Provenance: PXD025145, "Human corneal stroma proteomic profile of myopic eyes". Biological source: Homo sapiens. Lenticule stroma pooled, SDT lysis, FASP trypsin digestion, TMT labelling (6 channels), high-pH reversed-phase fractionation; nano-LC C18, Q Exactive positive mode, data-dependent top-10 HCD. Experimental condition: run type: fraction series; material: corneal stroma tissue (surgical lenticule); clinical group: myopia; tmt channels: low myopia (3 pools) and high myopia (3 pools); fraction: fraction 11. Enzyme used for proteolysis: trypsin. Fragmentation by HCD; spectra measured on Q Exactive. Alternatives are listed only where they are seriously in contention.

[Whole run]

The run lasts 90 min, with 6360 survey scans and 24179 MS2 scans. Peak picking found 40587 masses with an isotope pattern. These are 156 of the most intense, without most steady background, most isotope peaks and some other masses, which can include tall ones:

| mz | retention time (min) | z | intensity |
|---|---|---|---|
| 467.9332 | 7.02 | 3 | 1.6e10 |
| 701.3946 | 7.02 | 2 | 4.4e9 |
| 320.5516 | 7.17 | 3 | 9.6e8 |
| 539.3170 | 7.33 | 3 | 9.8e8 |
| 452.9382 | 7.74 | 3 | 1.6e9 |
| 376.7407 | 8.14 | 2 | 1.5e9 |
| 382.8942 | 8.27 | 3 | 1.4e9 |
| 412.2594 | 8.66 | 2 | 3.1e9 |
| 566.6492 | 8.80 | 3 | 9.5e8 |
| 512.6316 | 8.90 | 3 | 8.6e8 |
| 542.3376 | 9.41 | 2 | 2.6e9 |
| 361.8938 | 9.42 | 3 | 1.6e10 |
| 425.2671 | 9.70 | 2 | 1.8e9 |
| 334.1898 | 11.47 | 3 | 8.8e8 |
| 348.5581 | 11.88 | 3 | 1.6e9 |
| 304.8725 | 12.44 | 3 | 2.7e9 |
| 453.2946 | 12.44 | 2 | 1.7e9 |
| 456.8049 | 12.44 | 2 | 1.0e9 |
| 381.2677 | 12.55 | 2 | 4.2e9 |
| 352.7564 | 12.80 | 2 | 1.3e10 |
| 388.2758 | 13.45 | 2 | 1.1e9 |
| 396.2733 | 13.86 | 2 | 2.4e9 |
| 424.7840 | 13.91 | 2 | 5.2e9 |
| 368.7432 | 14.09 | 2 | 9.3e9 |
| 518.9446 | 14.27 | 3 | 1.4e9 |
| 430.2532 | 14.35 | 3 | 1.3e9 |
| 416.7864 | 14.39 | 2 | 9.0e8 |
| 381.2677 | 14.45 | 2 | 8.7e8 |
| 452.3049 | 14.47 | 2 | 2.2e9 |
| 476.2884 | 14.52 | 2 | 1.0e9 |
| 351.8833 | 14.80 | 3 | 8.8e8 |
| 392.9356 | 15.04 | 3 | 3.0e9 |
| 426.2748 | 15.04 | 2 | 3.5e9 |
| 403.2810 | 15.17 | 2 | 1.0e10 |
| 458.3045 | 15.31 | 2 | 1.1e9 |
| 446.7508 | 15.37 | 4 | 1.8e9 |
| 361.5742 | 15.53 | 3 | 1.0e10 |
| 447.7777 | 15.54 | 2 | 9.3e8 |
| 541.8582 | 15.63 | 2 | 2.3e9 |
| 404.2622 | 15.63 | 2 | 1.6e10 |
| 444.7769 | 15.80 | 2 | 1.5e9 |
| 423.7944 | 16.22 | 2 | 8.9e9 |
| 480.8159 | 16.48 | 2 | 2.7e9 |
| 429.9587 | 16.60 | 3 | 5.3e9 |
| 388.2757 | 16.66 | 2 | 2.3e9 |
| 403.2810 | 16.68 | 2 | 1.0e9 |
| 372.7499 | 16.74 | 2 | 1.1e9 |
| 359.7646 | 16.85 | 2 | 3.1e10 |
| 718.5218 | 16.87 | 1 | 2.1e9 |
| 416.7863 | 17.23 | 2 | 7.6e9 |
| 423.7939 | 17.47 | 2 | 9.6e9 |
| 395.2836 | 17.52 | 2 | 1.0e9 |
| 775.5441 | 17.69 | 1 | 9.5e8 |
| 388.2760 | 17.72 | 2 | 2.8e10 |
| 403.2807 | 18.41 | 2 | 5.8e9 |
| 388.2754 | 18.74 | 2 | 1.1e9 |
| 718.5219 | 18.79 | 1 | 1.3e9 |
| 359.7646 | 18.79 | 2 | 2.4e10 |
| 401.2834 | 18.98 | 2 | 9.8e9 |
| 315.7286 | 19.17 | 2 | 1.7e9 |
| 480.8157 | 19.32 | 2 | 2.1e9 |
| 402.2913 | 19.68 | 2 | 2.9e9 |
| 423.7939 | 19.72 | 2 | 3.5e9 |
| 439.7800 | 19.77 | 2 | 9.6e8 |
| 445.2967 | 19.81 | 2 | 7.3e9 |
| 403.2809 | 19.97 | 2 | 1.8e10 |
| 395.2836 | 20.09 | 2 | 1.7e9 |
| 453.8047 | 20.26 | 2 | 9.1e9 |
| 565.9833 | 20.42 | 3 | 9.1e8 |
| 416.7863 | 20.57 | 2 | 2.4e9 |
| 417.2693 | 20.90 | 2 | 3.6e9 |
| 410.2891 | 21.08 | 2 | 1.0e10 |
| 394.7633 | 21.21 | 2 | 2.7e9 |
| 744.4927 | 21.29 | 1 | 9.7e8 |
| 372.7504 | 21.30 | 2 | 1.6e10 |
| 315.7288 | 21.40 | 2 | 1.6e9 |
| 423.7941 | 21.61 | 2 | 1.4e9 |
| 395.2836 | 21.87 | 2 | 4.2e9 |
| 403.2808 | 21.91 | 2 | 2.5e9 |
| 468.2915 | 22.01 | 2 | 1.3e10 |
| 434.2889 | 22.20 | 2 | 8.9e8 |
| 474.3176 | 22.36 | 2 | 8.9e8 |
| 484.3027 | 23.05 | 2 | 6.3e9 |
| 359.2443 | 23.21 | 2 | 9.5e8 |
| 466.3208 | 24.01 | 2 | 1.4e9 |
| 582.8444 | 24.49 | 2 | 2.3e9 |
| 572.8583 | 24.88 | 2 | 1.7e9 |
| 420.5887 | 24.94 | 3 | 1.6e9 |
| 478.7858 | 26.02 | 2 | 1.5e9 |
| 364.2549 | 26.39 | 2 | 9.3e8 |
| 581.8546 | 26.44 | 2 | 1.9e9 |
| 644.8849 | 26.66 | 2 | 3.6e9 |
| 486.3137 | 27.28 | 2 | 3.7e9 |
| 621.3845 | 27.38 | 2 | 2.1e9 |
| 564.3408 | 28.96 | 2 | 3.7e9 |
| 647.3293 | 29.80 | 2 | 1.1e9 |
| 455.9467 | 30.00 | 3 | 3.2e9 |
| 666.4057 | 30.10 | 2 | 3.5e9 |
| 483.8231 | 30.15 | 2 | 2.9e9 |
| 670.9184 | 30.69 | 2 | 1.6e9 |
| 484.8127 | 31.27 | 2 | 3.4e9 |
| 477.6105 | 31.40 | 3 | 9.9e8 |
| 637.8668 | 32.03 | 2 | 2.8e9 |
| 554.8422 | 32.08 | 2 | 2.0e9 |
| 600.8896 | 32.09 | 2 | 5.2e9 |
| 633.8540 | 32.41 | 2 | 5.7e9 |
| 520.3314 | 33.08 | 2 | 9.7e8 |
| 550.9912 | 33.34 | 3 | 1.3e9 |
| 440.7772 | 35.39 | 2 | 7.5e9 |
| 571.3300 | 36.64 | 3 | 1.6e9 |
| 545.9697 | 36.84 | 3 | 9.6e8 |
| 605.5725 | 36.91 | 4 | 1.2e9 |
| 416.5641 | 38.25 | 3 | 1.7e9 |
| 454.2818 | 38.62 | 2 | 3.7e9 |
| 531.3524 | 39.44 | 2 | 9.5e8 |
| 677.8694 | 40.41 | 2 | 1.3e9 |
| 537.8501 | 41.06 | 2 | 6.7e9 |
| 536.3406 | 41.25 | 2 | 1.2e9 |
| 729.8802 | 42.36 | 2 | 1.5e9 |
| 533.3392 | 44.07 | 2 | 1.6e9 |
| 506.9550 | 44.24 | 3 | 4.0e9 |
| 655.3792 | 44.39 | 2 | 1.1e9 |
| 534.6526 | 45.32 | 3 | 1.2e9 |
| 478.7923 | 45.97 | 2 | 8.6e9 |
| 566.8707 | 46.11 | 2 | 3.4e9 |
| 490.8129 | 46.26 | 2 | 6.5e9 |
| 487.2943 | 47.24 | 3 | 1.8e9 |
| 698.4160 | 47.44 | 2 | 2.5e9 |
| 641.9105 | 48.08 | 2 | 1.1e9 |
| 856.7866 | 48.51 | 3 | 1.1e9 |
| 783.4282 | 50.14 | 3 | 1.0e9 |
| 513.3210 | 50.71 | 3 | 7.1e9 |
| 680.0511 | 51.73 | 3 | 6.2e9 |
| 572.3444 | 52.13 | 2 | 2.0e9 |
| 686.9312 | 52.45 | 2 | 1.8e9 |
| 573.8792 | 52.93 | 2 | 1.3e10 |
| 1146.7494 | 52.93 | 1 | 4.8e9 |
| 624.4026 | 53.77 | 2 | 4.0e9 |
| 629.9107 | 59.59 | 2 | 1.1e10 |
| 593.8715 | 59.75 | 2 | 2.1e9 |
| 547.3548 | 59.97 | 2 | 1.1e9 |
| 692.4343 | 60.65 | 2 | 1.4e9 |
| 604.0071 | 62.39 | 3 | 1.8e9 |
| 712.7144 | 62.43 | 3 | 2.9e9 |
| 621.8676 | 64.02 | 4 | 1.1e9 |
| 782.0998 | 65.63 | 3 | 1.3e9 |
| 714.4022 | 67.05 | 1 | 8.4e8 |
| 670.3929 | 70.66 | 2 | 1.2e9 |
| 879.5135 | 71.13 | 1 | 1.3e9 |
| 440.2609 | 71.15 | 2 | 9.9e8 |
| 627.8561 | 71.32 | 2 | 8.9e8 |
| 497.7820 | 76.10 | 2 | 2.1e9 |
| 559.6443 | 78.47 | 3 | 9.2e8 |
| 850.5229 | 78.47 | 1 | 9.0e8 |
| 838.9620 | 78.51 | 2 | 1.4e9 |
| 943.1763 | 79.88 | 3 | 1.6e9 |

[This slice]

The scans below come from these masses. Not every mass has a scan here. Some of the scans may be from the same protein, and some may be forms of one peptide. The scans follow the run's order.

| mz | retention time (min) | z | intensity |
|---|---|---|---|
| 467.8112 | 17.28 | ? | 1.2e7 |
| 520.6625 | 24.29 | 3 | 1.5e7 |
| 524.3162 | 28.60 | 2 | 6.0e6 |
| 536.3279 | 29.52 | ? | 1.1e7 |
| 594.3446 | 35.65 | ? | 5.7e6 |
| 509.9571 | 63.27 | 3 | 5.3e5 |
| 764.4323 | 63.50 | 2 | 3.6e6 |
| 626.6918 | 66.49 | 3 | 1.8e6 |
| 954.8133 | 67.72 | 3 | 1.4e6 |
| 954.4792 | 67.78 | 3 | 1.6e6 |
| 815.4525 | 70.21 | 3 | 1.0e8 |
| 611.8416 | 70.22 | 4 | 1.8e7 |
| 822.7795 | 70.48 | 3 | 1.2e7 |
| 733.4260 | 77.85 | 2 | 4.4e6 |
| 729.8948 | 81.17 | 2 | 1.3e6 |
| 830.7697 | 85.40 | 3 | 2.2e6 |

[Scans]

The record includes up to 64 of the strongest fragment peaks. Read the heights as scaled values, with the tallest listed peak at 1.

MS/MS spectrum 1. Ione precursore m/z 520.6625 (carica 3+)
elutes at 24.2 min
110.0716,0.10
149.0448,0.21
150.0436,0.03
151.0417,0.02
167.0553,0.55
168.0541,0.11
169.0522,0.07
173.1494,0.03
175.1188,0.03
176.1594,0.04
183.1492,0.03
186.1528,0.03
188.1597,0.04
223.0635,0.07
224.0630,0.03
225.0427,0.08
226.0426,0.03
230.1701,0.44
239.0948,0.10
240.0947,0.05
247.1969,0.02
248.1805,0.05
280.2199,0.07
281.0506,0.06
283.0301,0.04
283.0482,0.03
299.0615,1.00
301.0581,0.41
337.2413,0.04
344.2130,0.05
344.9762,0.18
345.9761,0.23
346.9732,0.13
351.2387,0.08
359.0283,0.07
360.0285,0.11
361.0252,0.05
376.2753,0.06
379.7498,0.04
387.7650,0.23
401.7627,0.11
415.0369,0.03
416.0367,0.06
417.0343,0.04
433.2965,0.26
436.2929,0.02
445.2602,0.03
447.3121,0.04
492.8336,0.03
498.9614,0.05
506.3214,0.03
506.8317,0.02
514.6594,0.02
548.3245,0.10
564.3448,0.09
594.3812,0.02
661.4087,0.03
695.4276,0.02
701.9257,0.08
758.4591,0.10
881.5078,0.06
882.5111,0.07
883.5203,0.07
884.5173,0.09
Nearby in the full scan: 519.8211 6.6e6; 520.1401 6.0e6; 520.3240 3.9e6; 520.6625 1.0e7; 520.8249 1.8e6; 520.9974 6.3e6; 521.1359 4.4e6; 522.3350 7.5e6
Call: (tmt)-K(tmt)NTPIDGK(tmt) [0.90]
From: Complement component C8 beta chain (C8B, P07358)
Assignments:
376.2753: y1+
433.2965: y2+
548.3245: y3+
661.4087: y4+
758.4591: y5+
351.2387: b2++
401.7627: b3++
506.8317: b5++
564.3448: b6++
514.6594: p-H2O+++
230.1701: whole tag

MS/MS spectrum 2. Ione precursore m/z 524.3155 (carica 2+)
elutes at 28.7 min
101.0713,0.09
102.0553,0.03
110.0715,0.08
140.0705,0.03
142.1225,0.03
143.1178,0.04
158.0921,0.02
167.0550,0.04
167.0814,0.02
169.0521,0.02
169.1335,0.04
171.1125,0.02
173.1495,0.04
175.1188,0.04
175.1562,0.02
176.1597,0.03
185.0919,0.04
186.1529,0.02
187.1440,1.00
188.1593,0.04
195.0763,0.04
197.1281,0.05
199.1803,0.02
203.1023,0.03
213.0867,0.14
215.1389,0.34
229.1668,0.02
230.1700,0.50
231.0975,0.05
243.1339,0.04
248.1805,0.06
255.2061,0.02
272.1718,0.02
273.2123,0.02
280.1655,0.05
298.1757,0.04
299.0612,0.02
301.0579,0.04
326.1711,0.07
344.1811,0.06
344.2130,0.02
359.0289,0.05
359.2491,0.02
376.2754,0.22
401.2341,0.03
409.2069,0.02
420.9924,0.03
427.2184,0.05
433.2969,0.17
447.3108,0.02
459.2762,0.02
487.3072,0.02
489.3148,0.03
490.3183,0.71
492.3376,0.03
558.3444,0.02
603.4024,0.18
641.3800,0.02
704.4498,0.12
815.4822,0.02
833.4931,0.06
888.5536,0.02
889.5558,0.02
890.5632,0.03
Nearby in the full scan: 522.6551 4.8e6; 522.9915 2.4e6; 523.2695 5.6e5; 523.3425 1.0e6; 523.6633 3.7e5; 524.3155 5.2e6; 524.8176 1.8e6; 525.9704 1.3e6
Call: TLTELNK(tmt) [0.60]; else TLETLNK(tmt) [0.30]
Two adjacent residues could be the other way round.
From: Synaptosomal-associated protein 23 (SNAP23, O00161), if the peptide is right
Assignments, taking the likeliest candidate:
376.2754: y1+
490.3183: y2+
603.4024: y3+
833.4931: y5+
215.1389: b2+
359.2491: y1-NH3+
815.4822: y5-H2O+
197.1281: b2-H2O+
298.1757: b3-H2O+
427.2184: b4-H2O+
187.1440: a2+
203.1023: internal-TE-CO
213.0867: internal-TE-H2O
231.0975: internal-TE
243.1339: internal-EL
326.1711: internal-LTE-H2O
344.1811: internal-LTE
102.0553: Imm-E
230.1700: whole tag

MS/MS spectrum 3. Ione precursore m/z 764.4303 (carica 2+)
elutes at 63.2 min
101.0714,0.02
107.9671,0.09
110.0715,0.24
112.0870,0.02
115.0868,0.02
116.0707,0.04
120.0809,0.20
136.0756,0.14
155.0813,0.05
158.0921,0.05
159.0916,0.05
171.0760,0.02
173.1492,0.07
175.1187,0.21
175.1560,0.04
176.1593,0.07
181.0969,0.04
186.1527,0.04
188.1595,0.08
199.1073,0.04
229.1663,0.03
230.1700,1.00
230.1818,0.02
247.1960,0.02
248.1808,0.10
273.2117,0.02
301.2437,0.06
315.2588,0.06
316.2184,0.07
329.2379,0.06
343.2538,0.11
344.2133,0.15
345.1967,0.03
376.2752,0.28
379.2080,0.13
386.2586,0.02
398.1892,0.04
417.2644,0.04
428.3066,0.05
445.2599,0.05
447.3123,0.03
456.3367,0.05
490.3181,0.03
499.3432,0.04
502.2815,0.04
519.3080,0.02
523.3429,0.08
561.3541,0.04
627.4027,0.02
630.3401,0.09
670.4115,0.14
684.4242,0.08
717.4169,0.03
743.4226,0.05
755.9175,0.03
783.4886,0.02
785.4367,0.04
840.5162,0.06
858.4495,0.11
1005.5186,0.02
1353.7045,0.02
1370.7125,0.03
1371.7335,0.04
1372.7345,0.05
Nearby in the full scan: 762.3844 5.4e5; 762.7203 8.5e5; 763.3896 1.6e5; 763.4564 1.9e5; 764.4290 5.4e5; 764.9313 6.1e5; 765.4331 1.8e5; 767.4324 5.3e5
Call: (tmt)-NTGQLDFFK(tmt) [0.99]
From: Tenascin-N (TNN, Q9UQP3)
Assignments:
376.2752: y1+
523.3429: y2+
670.4115: y3+
785.4367: y4+
344.2133: b1+
445.2599: b2+
502.2815: b3+
630.3401: b4+
743.4226: b5+
858.4495: b6+
1005.5186: b7+
316.2184: a1+
417.2644: a2+
755.9175: p-NH3++
101.0714: Imm-Q
120.0809: Imm-F
230.1700: whole tag

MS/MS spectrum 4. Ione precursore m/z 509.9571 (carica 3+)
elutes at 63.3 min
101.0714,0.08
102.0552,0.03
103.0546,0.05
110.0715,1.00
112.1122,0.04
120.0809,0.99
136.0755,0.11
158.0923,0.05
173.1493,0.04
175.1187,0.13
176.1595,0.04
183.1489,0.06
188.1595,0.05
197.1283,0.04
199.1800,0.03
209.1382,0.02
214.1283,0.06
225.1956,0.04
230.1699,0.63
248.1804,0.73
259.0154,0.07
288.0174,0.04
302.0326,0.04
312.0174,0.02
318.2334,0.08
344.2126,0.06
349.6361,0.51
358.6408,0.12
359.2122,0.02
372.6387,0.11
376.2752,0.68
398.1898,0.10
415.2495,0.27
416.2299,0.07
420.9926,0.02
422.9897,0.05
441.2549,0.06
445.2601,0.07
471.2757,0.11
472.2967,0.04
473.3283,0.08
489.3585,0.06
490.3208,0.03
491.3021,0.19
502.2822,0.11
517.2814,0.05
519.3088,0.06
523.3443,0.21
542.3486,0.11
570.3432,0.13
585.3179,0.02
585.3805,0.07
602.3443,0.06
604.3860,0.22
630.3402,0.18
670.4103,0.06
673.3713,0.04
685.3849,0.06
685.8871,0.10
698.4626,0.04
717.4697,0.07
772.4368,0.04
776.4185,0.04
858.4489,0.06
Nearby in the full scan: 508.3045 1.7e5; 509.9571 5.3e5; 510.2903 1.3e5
The same neutral mass as scan 3, in a different charge state and at about the same time. Recurring here: scan 3's b1+, b2+, b3+, b4+, b6+, y1+, y2+ and y3+.
Call: (tmt)-NTGQLDFFK(tmt) [0.99]
From: Tenascin-N (TNN, Q9UQP3)
Assignments:
376.2752: y1+
523.3443: y2+
670.4103: y3+
344.2126: b1+
445.2601: b2+
502.2822: b3+
630.3402: b4+
858.4489: b6+
441.2549: y5-NH3++
602.3443: a4+
101.0714: Imm-Q
120.0809: Imm-F
230.1699: whole tag

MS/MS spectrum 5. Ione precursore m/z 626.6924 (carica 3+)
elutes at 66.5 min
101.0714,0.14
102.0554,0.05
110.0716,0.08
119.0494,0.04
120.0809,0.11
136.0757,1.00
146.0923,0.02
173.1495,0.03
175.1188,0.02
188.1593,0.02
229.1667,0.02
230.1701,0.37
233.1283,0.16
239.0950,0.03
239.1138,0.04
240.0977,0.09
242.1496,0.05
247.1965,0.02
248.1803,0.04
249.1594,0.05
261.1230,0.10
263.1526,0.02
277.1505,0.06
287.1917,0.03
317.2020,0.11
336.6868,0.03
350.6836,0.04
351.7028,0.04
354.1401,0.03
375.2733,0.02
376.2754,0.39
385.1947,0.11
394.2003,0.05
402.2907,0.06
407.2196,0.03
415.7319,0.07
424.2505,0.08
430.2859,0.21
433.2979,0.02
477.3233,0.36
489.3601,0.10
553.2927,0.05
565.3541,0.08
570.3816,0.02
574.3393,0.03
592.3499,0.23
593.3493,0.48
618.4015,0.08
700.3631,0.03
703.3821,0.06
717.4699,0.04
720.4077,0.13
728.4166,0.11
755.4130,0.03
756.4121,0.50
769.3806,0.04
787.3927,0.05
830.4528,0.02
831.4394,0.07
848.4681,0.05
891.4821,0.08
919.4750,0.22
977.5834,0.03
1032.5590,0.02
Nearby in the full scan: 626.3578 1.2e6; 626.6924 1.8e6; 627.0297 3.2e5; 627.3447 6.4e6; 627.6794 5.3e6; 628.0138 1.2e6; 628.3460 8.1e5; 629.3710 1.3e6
Call: (tmt)-GHEFSIPYVELK(tmt) picked at isotope +1 [0.99]
From: Tenascin-N (TNN, Q9UQP3)
Assignments:
376.2754: y1+
489.3601: y2+
618.4015: y3+
717.4699: y4+
977.5834: y6+
287.1917: b1+
424.2505: b2+
553.2927: b3+
277.1505: b3++
700.3631: b4+
350.6836: b4++
787.3927: b5+
394.2003: b5++
769.3806: b5-H2O+
385.1947: b5-H2O++
102.0554: Imm-E
110.0716: Imm-H
120.0809: Imm-F
136.0757: Imm-Y
230.1701: whole tag

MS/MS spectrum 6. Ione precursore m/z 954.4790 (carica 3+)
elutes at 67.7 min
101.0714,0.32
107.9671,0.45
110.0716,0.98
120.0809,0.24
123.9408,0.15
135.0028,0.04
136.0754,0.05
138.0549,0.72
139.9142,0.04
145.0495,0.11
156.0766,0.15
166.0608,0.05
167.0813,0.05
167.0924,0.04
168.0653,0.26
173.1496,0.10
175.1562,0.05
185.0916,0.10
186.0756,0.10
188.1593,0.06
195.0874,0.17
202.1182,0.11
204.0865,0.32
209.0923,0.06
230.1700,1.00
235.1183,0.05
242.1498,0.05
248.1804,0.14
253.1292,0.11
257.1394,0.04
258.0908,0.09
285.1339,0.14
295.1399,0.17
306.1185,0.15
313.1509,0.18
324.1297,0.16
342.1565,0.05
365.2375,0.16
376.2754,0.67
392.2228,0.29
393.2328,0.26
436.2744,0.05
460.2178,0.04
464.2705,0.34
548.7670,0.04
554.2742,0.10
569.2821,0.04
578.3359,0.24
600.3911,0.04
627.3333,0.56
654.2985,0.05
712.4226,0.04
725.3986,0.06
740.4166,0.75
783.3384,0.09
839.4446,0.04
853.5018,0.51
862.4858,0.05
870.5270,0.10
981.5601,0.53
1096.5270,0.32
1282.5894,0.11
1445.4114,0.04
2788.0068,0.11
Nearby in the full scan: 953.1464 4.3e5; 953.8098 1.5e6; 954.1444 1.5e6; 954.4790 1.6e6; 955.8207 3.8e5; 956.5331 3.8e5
Call: (tmt)-YAYLLQPSQFHGEPC(cam)NFSDK(tmt) picked at isotope +2 [0.99]
From: Complement component C8 beta chain (C8B, P07358)
Assignments:
376.2754: y1+
578.3359: y3+
725.3986: y4+
839.4446: y5+
1096.5270: y7+
548.7670: y7++
1282.5894: y9+
393.2328: b1+
464.2705: b2+
627.3333: b3+
740.4166: b4+
853.5018: b5+
981.5601: b6+
365.2375: a1+
436.2744: a2+
712.4226: a4+
167.0813: internal-PS-H2O
167.0924: internal-HG-CO
185.0916: internal-PS
195.0874: internal-HG
242.1498: internal-LQ
257.1394: internal-FH-CO
258.0908: internal-PC(cam)
285.1339: internal-FH
295.1399: internal-QPS-H2O
306.1185: internal-HGE-H2O
313.1509: internal-QPS
324.1297: internal-HGE
342.1565: internal-FHG
460.2178: internal-PSQF
654.2985: internal-PSQFHG
101.0714: Imm-Q
110.0716: Imm-H
120.0809: Imm-F
136.0754: Imm-Y
230.1700: whole tag

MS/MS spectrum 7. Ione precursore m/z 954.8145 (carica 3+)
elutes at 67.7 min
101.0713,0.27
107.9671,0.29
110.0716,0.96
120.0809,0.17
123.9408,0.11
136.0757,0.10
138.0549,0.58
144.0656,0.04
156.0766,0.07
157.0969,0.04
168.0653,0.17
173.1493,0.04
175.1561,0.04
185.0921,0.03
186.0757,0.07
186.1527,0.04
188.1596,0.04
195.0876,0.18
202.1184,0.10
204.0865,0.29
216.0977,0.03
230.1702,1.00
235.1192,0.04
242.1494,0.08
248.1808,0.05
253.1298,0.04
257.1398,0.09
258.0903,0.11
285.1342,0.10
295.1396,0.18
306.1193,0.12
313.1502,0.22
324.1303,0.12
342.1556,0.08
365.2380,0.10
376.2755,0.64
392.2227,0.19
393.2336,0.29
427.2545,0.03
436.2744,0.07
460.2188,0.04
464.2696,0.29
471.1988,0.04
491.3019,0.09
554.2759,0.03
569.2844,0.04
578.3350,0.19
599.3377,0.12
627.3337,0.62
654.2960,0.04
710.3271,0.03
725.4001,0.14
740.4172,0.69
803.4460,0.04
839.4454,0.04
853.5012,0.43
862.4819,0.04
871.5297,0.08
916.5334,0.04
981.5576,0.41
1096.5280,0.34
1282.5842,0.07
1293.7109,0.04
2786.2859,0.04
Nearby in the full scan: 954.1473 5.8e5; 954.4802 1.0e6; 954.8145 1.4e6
Call: (tmt)-YAYLLQPSQFHGEPC(cam)NFSDK(tmt) picked at isotope +3 [0.99]
From: Complement component C8 beta chain (C8B, P07358)
Assignments:
376.2755: y1+
491.3019: y2+
578.3350: y3+
725.4001: y4+
839.4454: y5+
1096.5280: y7+
1282.5842: y9+
710.3271: y10++
393.2336: b1+
464.2696: b2+
627.3337: b3+
740.4172: b4+
853.5012: b5+
981.5576: b6+
1293.7109: b9+
365.2380: a1+
436.2744: a2+
599.3377: a3+
157.0969: internal-PS-CO
185.0921: internal-PS
195.0876: internal-HG
216.0977: internal-SQ
242.1494: internal-LQ
257.1398: internal-FH-CO
258.0903: internal-PC(cam)
285.1342: internal-FH
295.1396: internal-QPS-H2O
306.1193: internal-HGE-H2O
313.1502: internal-QPS
324.1303: internal-HGE
342.1556: internal-FHG
460.2188: internal-PSQF
471.1988: internal-FHGE
654.2960: internal-PSQFHG
101.0713: Imm-Q
110.0716: Imm-H
120.0809: Imm-F
136.0757: Imm-Y
230.1702: whole tag

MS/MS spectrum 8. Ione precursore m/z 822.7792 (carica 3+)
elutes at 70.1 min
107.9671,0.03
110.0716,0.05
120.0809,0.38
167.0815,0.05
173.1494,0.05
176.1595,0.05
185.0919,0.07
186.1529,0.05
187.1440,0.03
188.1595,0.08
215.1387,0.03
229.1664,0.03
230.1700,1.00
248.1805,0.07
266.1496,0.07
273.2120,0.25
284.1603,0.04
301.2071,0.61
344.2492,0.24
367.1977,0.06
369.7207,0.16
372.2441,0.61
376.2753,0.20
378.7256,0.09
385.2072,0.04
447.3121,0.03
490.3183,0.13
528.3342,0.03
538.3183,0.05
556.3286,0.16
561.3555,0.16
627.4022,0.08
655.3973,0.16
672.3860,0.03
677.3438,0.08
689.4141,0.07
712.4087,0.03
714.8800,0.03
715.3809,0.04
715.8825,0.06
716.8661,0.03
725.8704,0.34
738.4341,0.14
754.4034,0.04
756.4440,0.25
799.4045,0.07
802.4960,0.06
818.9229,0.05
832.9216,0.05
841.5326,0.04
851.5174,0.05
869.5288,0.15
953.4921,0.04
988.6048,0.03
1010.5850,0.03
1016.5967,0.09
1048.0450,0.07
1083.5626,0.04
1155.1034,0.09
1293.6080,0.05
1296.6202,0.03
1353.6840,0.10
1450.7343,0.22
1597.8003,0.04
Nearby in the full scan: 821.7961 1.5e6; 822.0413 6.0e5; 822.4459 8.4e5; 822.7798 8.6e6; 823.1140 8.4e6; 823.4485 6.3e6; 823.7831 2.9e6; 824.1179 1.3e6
Call: (tmt)-AAPSVTLFPPSSEELQANK(tmt) plus a sodium ion in place of a proton (+21.982 Da), site not determined [0.90]
From: Immunoglobulin lambda constant 2 (IGLC2, P0DOY2) (or a close relative)
Assignments:
376.2753: y1+
490.3183: y2+
561.3555: y3+
689.4141: y4+
802.4960: y5+
1353.6840: y10+
677.3438: y10++
1450.7343: y11+
725.8704: y11++
1597.8003: y12+
799.4045: y12++
1048.0450: y17++
1083.5626: y18++
301.2071: b1+
372.2441: b2+
556.3286: b4+
655.3973: b5+
756.4440: b6+
869.5288: b7+
1016.5967: b8+
672.3860: y4-NH3+
716.8661: y11-H2O++
538.3183: b4-H2O+
738.4341: b6-H2O+
851.5174: b7-H2O+
273.2120: a1+
344.2492: a2+
528.3342: a4+
627.4022: a5+
841.5326: a7+
988.6048: a8+
167.0815: internal-PS-H2O
185.0919: internal-PS
187.1440: internal-TL-CO
215.1387: internal-TL
266.1496: internal-PSV-H2O
284.1603: internal-PSV
385.2072: internal-PSVT
120.0809: Imm-F
230.1700: whole tag

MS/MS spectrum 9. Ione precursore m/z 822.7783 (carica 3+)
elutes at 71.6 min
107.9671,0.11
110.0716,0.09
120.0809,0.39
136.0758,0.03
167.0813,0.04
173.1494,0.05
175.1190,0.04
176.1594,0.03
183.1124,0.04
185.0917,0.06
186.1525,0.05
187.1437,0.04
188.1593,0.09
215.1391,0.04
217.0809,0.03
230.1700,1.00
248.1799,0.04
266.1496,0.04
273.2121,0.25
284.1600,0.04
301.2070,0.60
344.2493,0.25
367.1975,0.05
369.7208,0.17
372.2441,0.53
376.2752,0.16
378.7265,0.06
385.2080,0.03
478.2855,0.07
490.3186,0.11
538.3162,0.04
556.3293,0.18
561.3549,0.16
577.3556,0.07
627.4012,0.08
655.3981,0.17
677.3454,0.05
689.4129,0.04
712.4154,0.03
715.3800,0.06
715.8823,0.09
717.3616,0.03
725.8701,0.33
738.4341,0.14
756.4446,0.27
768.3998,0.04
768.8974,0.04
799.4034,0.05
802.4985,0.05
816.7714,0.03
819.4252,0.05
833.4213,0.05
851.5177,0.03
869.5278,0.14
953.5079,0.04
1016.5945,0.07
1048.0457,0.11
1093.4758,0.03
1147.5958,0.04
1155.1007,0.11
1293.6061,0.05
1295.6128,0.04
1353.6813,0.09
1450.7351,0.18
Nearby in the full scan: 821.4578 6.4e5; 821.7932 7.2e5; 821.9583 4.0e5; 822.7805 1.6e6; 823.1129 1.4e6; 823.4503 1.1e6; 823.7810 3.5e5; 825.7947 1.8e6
The same precursor as scan 8, but 2 min later. A modification may sit on another residue here, which would move the fragments between the two sites. The peaks in common include scan 8's y4+, y5+, y10+, y10++, y11+, y11++, y12++ and y17++.
Call: (tmt)-AAPSVTLFPPSSEELQANK(tmt), carrying a sodium ion in place of a proton (+21.982 Da) at an undetermined site [0.90]
From: Immunoglobulin lambda constant 2 (IGLC2, P0DOY2) (or a close relative)
Assignments:
376.2752: y1+
490.3186: y2+
561.3549: y3+
689.4129: y4+
802.4985: y5+
1353.6813: y10+
677.3454: y10++
1450.7351: y11+
725.8701: y11++
799.4034: y12++
1048.0457: y17++
301.2070: b1+
372.2441: b2+
556.3293: b4+
655.3981: b5+
756.4446: b6+
869.5278: b7+
1016.5945: b8+
717.3616: y11-NH3++
538.3162: b4-H2O+
738.4341: b6-H2O+
851.5177: b7-H2O+
273.2121: a1+
344.2493: a2+
627.4012: a5+
816.7714: p-H2O+++
167.0813: internal-PS-H2O
185.0917: internal-PS
187.1437: internal-TL-CO
215.1391: internal-TL
217.0809: internal-SE
266.1496: internal-PSV-H2O
284.1600: internal-PSV
385.2080: internal-PSVT
120.0809: Imm-F
230.1700: whole tag

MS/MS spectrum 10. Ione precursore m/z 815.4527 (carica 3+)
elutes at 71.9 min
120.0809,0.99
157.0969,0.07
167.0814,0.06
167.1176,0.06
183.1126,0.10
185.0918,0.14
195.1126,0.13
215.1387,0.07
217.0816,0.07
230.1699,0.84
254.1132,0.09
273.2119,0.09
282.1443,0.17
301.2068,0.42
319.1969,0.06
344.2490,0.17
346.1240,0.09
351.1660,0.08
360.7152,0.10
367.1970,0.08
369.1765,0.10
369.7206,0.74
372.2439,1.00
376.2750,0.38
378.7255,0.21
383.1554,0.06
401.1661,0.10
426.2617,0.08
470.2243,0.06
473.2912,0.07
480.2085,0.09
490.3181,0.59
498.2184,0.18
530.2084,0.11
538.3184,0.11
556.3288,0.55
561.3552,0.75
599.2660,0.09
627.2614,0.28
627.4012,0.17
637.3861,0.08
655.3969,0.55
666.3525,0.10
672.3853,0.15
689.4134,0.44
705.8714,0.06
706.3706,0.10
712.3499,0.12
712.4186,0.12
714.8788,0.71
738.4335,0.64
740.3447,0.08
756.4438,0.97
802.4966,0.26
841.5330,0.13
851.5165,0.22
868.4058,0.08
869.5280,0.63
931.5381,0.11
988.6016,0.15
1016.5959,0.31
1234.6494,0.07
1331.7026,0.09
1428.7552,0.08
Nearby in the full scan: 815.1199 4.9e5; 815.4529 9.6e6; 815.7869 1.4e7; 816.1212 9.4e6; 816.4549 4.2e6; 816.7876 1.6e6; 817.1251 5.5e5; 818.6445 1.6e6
Against scan 9, the neutral mass is about 21.98 Da lighter. The peaks in common include that scan's b6+, b7+, b8+, y1+, y2+, y3+, y4+ and y5+. Shifted by that mass, divided by the ion's charge: scan 9's y10+ to 1331.7026, y10++ to 666.3525, y11+ to 1428.7552, y11++ to 714.8788.
Call: (tmt)-AAPSVTLFPPSSEELQANK(tmt) [0.99]
From: Immunoglobulin lambda constant 2 (IGLC2, P0DOY2) (or a close relative)
Assignments:
376.2750: y1+
490.3181: y2+
561.3552: y3+
689.4134: y4+
802.4966: y5+
931.5381: y6+
1234.6494: y9+
1331.7026: y10+
666.3525: y10++
1428.7552: y11+
714.8788: y11++
301.2068: b1+
372.2439: b2+
556.3288: b4+
655.3969: b5+
756.4438: b6+
869.5280: b7+
1016.5959: b8+
473.2912: y2-NH3+
672.3853: y4-NH3+
705.8714: y11-H2O++
706.3706: y11-NH3++
538.3184: b4-H2O+
637.3861: b5-H2O+
738.4335: b6-H2O+
851.5165: b7-H2O+
273.2119: a1+
344.2490: a2+
627.4012: a5+
841.5330: a7+
988.6016: a8+
157.0969: internal-PS-CO
167.0814: internal-PS-H2O
167.1176: internal-PP-CO
185.0918: internal-PS
195.1126: internal-PP
215.1387: internal-TL
217.0816: internal-SE
282.1443: internal-PPS
346.1240: internal-SEE
369.1765: internal-PPSS
401.1661: internal-PSSE
498.2184: internal-PPSSE
530.2084: internal-PSSEE
627.2614: internal-PPSSEE
120.0809: Imm-F
230.1699: whole tag

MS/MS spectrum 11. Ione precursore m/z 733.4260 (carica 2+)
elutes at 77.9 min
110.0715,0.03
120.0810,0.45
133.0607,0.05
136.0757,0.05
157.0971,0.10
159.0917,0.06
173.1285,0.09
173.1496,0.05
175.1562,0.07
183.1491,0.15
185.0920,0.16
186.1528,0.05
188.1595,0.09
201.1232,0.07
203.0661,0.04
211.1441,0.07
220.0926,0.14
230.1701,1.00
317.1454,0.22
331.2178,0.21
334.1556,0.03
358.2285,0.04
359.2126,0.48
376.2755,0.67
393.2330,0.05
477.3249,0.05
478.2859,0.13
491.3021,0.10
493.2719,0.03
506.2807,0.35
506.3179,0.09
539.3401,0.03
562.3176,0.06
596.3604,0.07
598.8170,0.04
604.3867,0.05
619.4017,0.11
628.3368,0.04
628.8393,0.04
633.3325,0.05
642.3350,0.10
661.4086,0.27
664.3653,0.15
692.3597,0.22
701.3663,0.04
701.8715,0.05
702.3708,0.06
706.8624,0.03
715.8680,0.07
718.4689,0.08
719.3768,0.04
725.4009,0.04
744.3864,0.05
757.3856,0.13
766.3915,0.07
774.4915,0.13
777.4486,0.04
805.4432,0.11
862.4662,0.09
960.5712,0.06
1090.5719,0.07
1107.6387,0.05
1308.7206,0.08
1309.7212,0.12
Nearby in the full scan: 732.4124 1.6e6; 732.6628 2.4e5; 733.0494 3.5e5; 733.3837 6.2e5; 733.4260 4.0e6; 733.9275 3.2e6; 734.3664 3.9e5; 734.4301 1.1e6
Call: (tmt)-EFWLGLDK(tmt) [0.99]
From: Tenascin-N (TNN, Q9UQP3)
Assignments:
376.2755: y1+
491.3021: y2+
604.3867: y3+
661.4086: y4+
774.4915: y5+
960.5712: y6+
1107.6387: y7+
359.2126: b1+
506.2807: b2+
692.3597: b3+
805.4432: b4+
862.4662: b5+
1090.5719: b7+
331.2178: a1+
478.2859: a2+
664.3653: a3+
777.4486: a4+
334.1556: internal-FW
120.0810: Imm-F
159.0917: Imm-W
230.1701: whole tag

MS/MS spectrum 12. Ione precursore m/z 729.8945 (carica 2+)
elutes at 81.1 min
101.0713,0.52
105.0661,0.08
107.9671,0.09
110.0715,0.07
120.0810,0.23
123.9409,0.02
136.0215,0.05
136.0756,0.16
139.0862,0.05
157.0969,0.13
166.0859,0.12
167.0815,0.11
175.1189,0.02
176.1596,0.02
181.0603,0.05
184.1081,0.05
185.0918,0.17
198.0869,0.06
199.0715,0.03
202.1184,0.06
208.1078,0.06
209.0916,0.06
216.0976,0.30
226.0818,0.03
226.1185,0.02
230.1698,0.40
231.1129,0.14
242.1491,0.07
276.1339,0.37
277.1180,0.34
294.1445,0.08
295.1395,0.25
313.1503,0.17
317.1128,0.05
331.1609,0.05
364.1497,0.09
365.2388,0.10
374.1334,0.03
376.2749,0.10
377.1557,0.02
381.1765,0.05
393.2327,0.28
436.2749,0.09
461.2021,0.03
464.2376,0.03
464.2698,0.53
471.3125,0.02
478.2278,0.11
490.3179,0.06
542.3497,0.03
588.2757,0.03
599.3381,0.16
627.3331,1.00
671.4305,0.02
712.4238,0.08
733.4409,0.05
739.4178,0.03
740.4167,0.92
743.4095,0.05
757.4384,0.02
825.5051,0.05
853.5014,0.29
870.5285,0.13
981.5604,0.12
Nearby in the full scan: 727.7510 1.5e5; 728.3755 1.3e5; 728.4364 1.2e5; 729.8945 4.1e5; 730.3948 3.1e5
Call: (tmt)-YAYLLQPSQF [0.99]
From: Complement component C8 beta chain (C8B, P07358)
Assignments:
166.0859: y1+
294.1445: y2+
381.1765: y3+
478.2278: y4+
393.2327: b1+
464.2698: b2+
627.3331: b3+
740.4167: b4+
853.5014: b5+
981.5604: b6+
276.1339: y2-H2O+
277.1180: y2-NH3+
364.1497: y3-NH3+
461.2021: y4-NH3+
588.2757: y5-H2O+
365.2388: a1+
436.2749: a2+
599.3381: a3+
712.4238: a4+
825.5051: a5+
157.0969: internal-PS-CO
167.0815: internal-PS-H2O
185.0918: internal-PS
198.0869: internal-SQ-H2O
216.0976: internal-SQ
226.1185: internal-QP
242.1491: internal-LQ
295.1395: internal-QPS-H2O
313.1503: internal-QPS
101.0713: Imm-Q
120.0810: Imm-F
136.0756: Imm-Y
230.1698: whole tag

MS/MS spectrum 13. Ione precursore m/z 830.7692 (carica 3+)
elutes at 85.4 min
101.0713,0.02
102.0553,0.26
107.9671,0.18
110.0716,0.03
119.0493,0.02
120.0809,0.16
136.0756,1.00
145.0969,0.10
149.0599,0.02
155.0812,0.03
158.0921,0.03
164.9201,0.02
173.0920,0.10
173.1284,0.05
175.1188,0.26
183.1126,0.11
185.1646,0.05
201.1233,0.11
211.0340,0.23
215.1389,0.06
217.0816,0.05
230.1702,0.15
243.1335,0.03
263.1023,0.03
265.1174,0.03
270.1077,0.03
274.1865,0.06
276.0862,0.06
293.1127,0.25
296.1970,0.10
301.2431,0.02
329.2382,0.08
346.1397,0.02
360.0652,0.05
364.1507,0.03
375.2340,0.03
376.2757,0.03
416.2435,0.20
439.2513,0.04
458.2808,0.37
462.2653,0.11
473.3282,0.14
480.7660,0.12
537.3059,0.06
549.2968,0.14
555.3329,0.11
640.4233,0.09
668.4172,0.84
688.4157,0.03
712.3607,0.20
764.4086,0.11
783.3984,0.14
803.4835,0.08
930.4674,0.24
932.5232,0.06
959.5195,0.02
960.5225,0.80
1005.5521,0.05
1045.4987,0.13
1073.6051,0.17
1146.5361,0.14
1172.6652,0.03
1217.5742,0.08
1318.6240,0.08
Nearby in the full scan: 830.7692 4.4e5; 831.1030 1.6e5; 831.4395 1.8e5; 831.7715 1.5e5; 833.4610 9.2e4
Call: (tmt)-VEPLYELVTATDFAYSSTVR [0.99]
From: Complement component C8 beta chain (C8B, P07358)
Assignments:
175.1188: y1+
274.1865: y2+
375.2340: y3+
462.2653: y4+
549.2968: y5+
712.3607: y6+
783.3984: y7+
930.4674: y8+
1045.4987: y9+
1146.5361: y10+
1217.5742: y11+
1318.6240: y12+
329.2382: b1+
458.2808: b2+
555.3329: b3+
668.4172: b4+
960.5225: b6+
1073.6051: b7+
1172.6652: b8+
158.0921: y1-NH3+
301.2431: a1+
640.4233: a4+
932.5232: a6+
145.0969: internal-TA-CO
155.0812: internal-TA-H2O
173.0920: internal-TA
173.1284: internal-VT-CO
183.1126: internal-VT-H2O
201.1233: internal-VT
215.1389: internal-EL-CO
217.0816: internal-TD
243.1335: internal-EL
263.1023: internal-DF
265.1174: internal-YE-CO
293.1127: internal-YE
346.1397: internal-TDF-H2O
364.1507: internal-TDF
102.0553: Imm-E
120.0809: Imm-F
136.0756: Imm-Y
230.1702: whole tag

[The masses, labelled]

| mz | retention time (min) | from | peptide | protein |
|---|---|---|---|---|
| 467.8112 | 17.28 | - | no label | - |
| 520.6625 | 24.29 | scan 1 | (tmt)-K(tmt)NTPIDGK(tmt) | C8B |
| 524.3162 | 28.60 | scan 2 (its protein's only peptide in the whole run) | TLTELNK(tmt) (uncertain) | SNAP23, if the peptide is right (rests on one peptide) |
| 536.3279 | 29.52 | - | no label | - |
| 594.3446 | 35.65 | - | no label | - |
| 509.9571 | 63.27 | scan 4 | (tmt)-NTGQLDFFK(tmt) | TNN |
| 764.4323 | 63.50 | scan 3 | (tmt)-NTGQLDFFK(tmt) | TNN |
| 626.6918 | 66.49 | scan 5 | (tmt)-GHEFSIPYVELK(tmt) picked at isotope +1 | TNN |
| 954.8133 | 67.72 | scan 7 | (tmt)-YAYLLQPSQFHGEPC(cam)NFSDK(tmt) picked at isotope +3 | C8B |
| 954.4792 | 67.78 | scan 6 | (tmt)-YAYLLQPSQFHGEPC(cam)NFSDK(tmt) picked at isotope +2 | C8B |
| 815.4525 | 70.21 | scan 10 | (tmt)-AAPSVTLFPPSSEELQANK(tmt) | IGLC2 (or a close relative) |
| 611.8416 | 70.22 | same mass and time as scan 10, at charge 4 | (tmt)-AAPSVTLFPPSSEELQANK(tmt) | IGLC2 (or a close relative) |
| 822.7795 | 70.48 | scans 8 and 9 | (tmt)-AAPSVTLFPPSSEELQANK(tmt), carrying a sodium ion in place of a proton (+21.982 Da) at an undetermined site | IGLC2 (or a close relative) |
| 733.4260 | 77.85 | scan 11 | (tmt)-EFWLGLDK(tmt) | TNN |
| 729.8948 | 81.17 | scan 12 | (tmt)-YAYLLQPSQF | C8B |
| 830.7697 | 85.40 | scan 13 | (tmt)-VEPLYELVTATDFAYSSTVR | C8B |

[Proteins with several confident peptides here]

- Scans 1, 6, 7, 12 and 13: 4 peptides of Complement component C8 beta chain (C8B, P07358). These scans cover residues 86-105, 467-486 and 540-547 of its 591 residues.
- Scans 3, 4, 5 and 11: 3 peptides of Tenascin-N (TNN, Q9UQP3). These scans cover residues 1116-1124, 1139-1146 and 1262-1273 of its 1299 residues.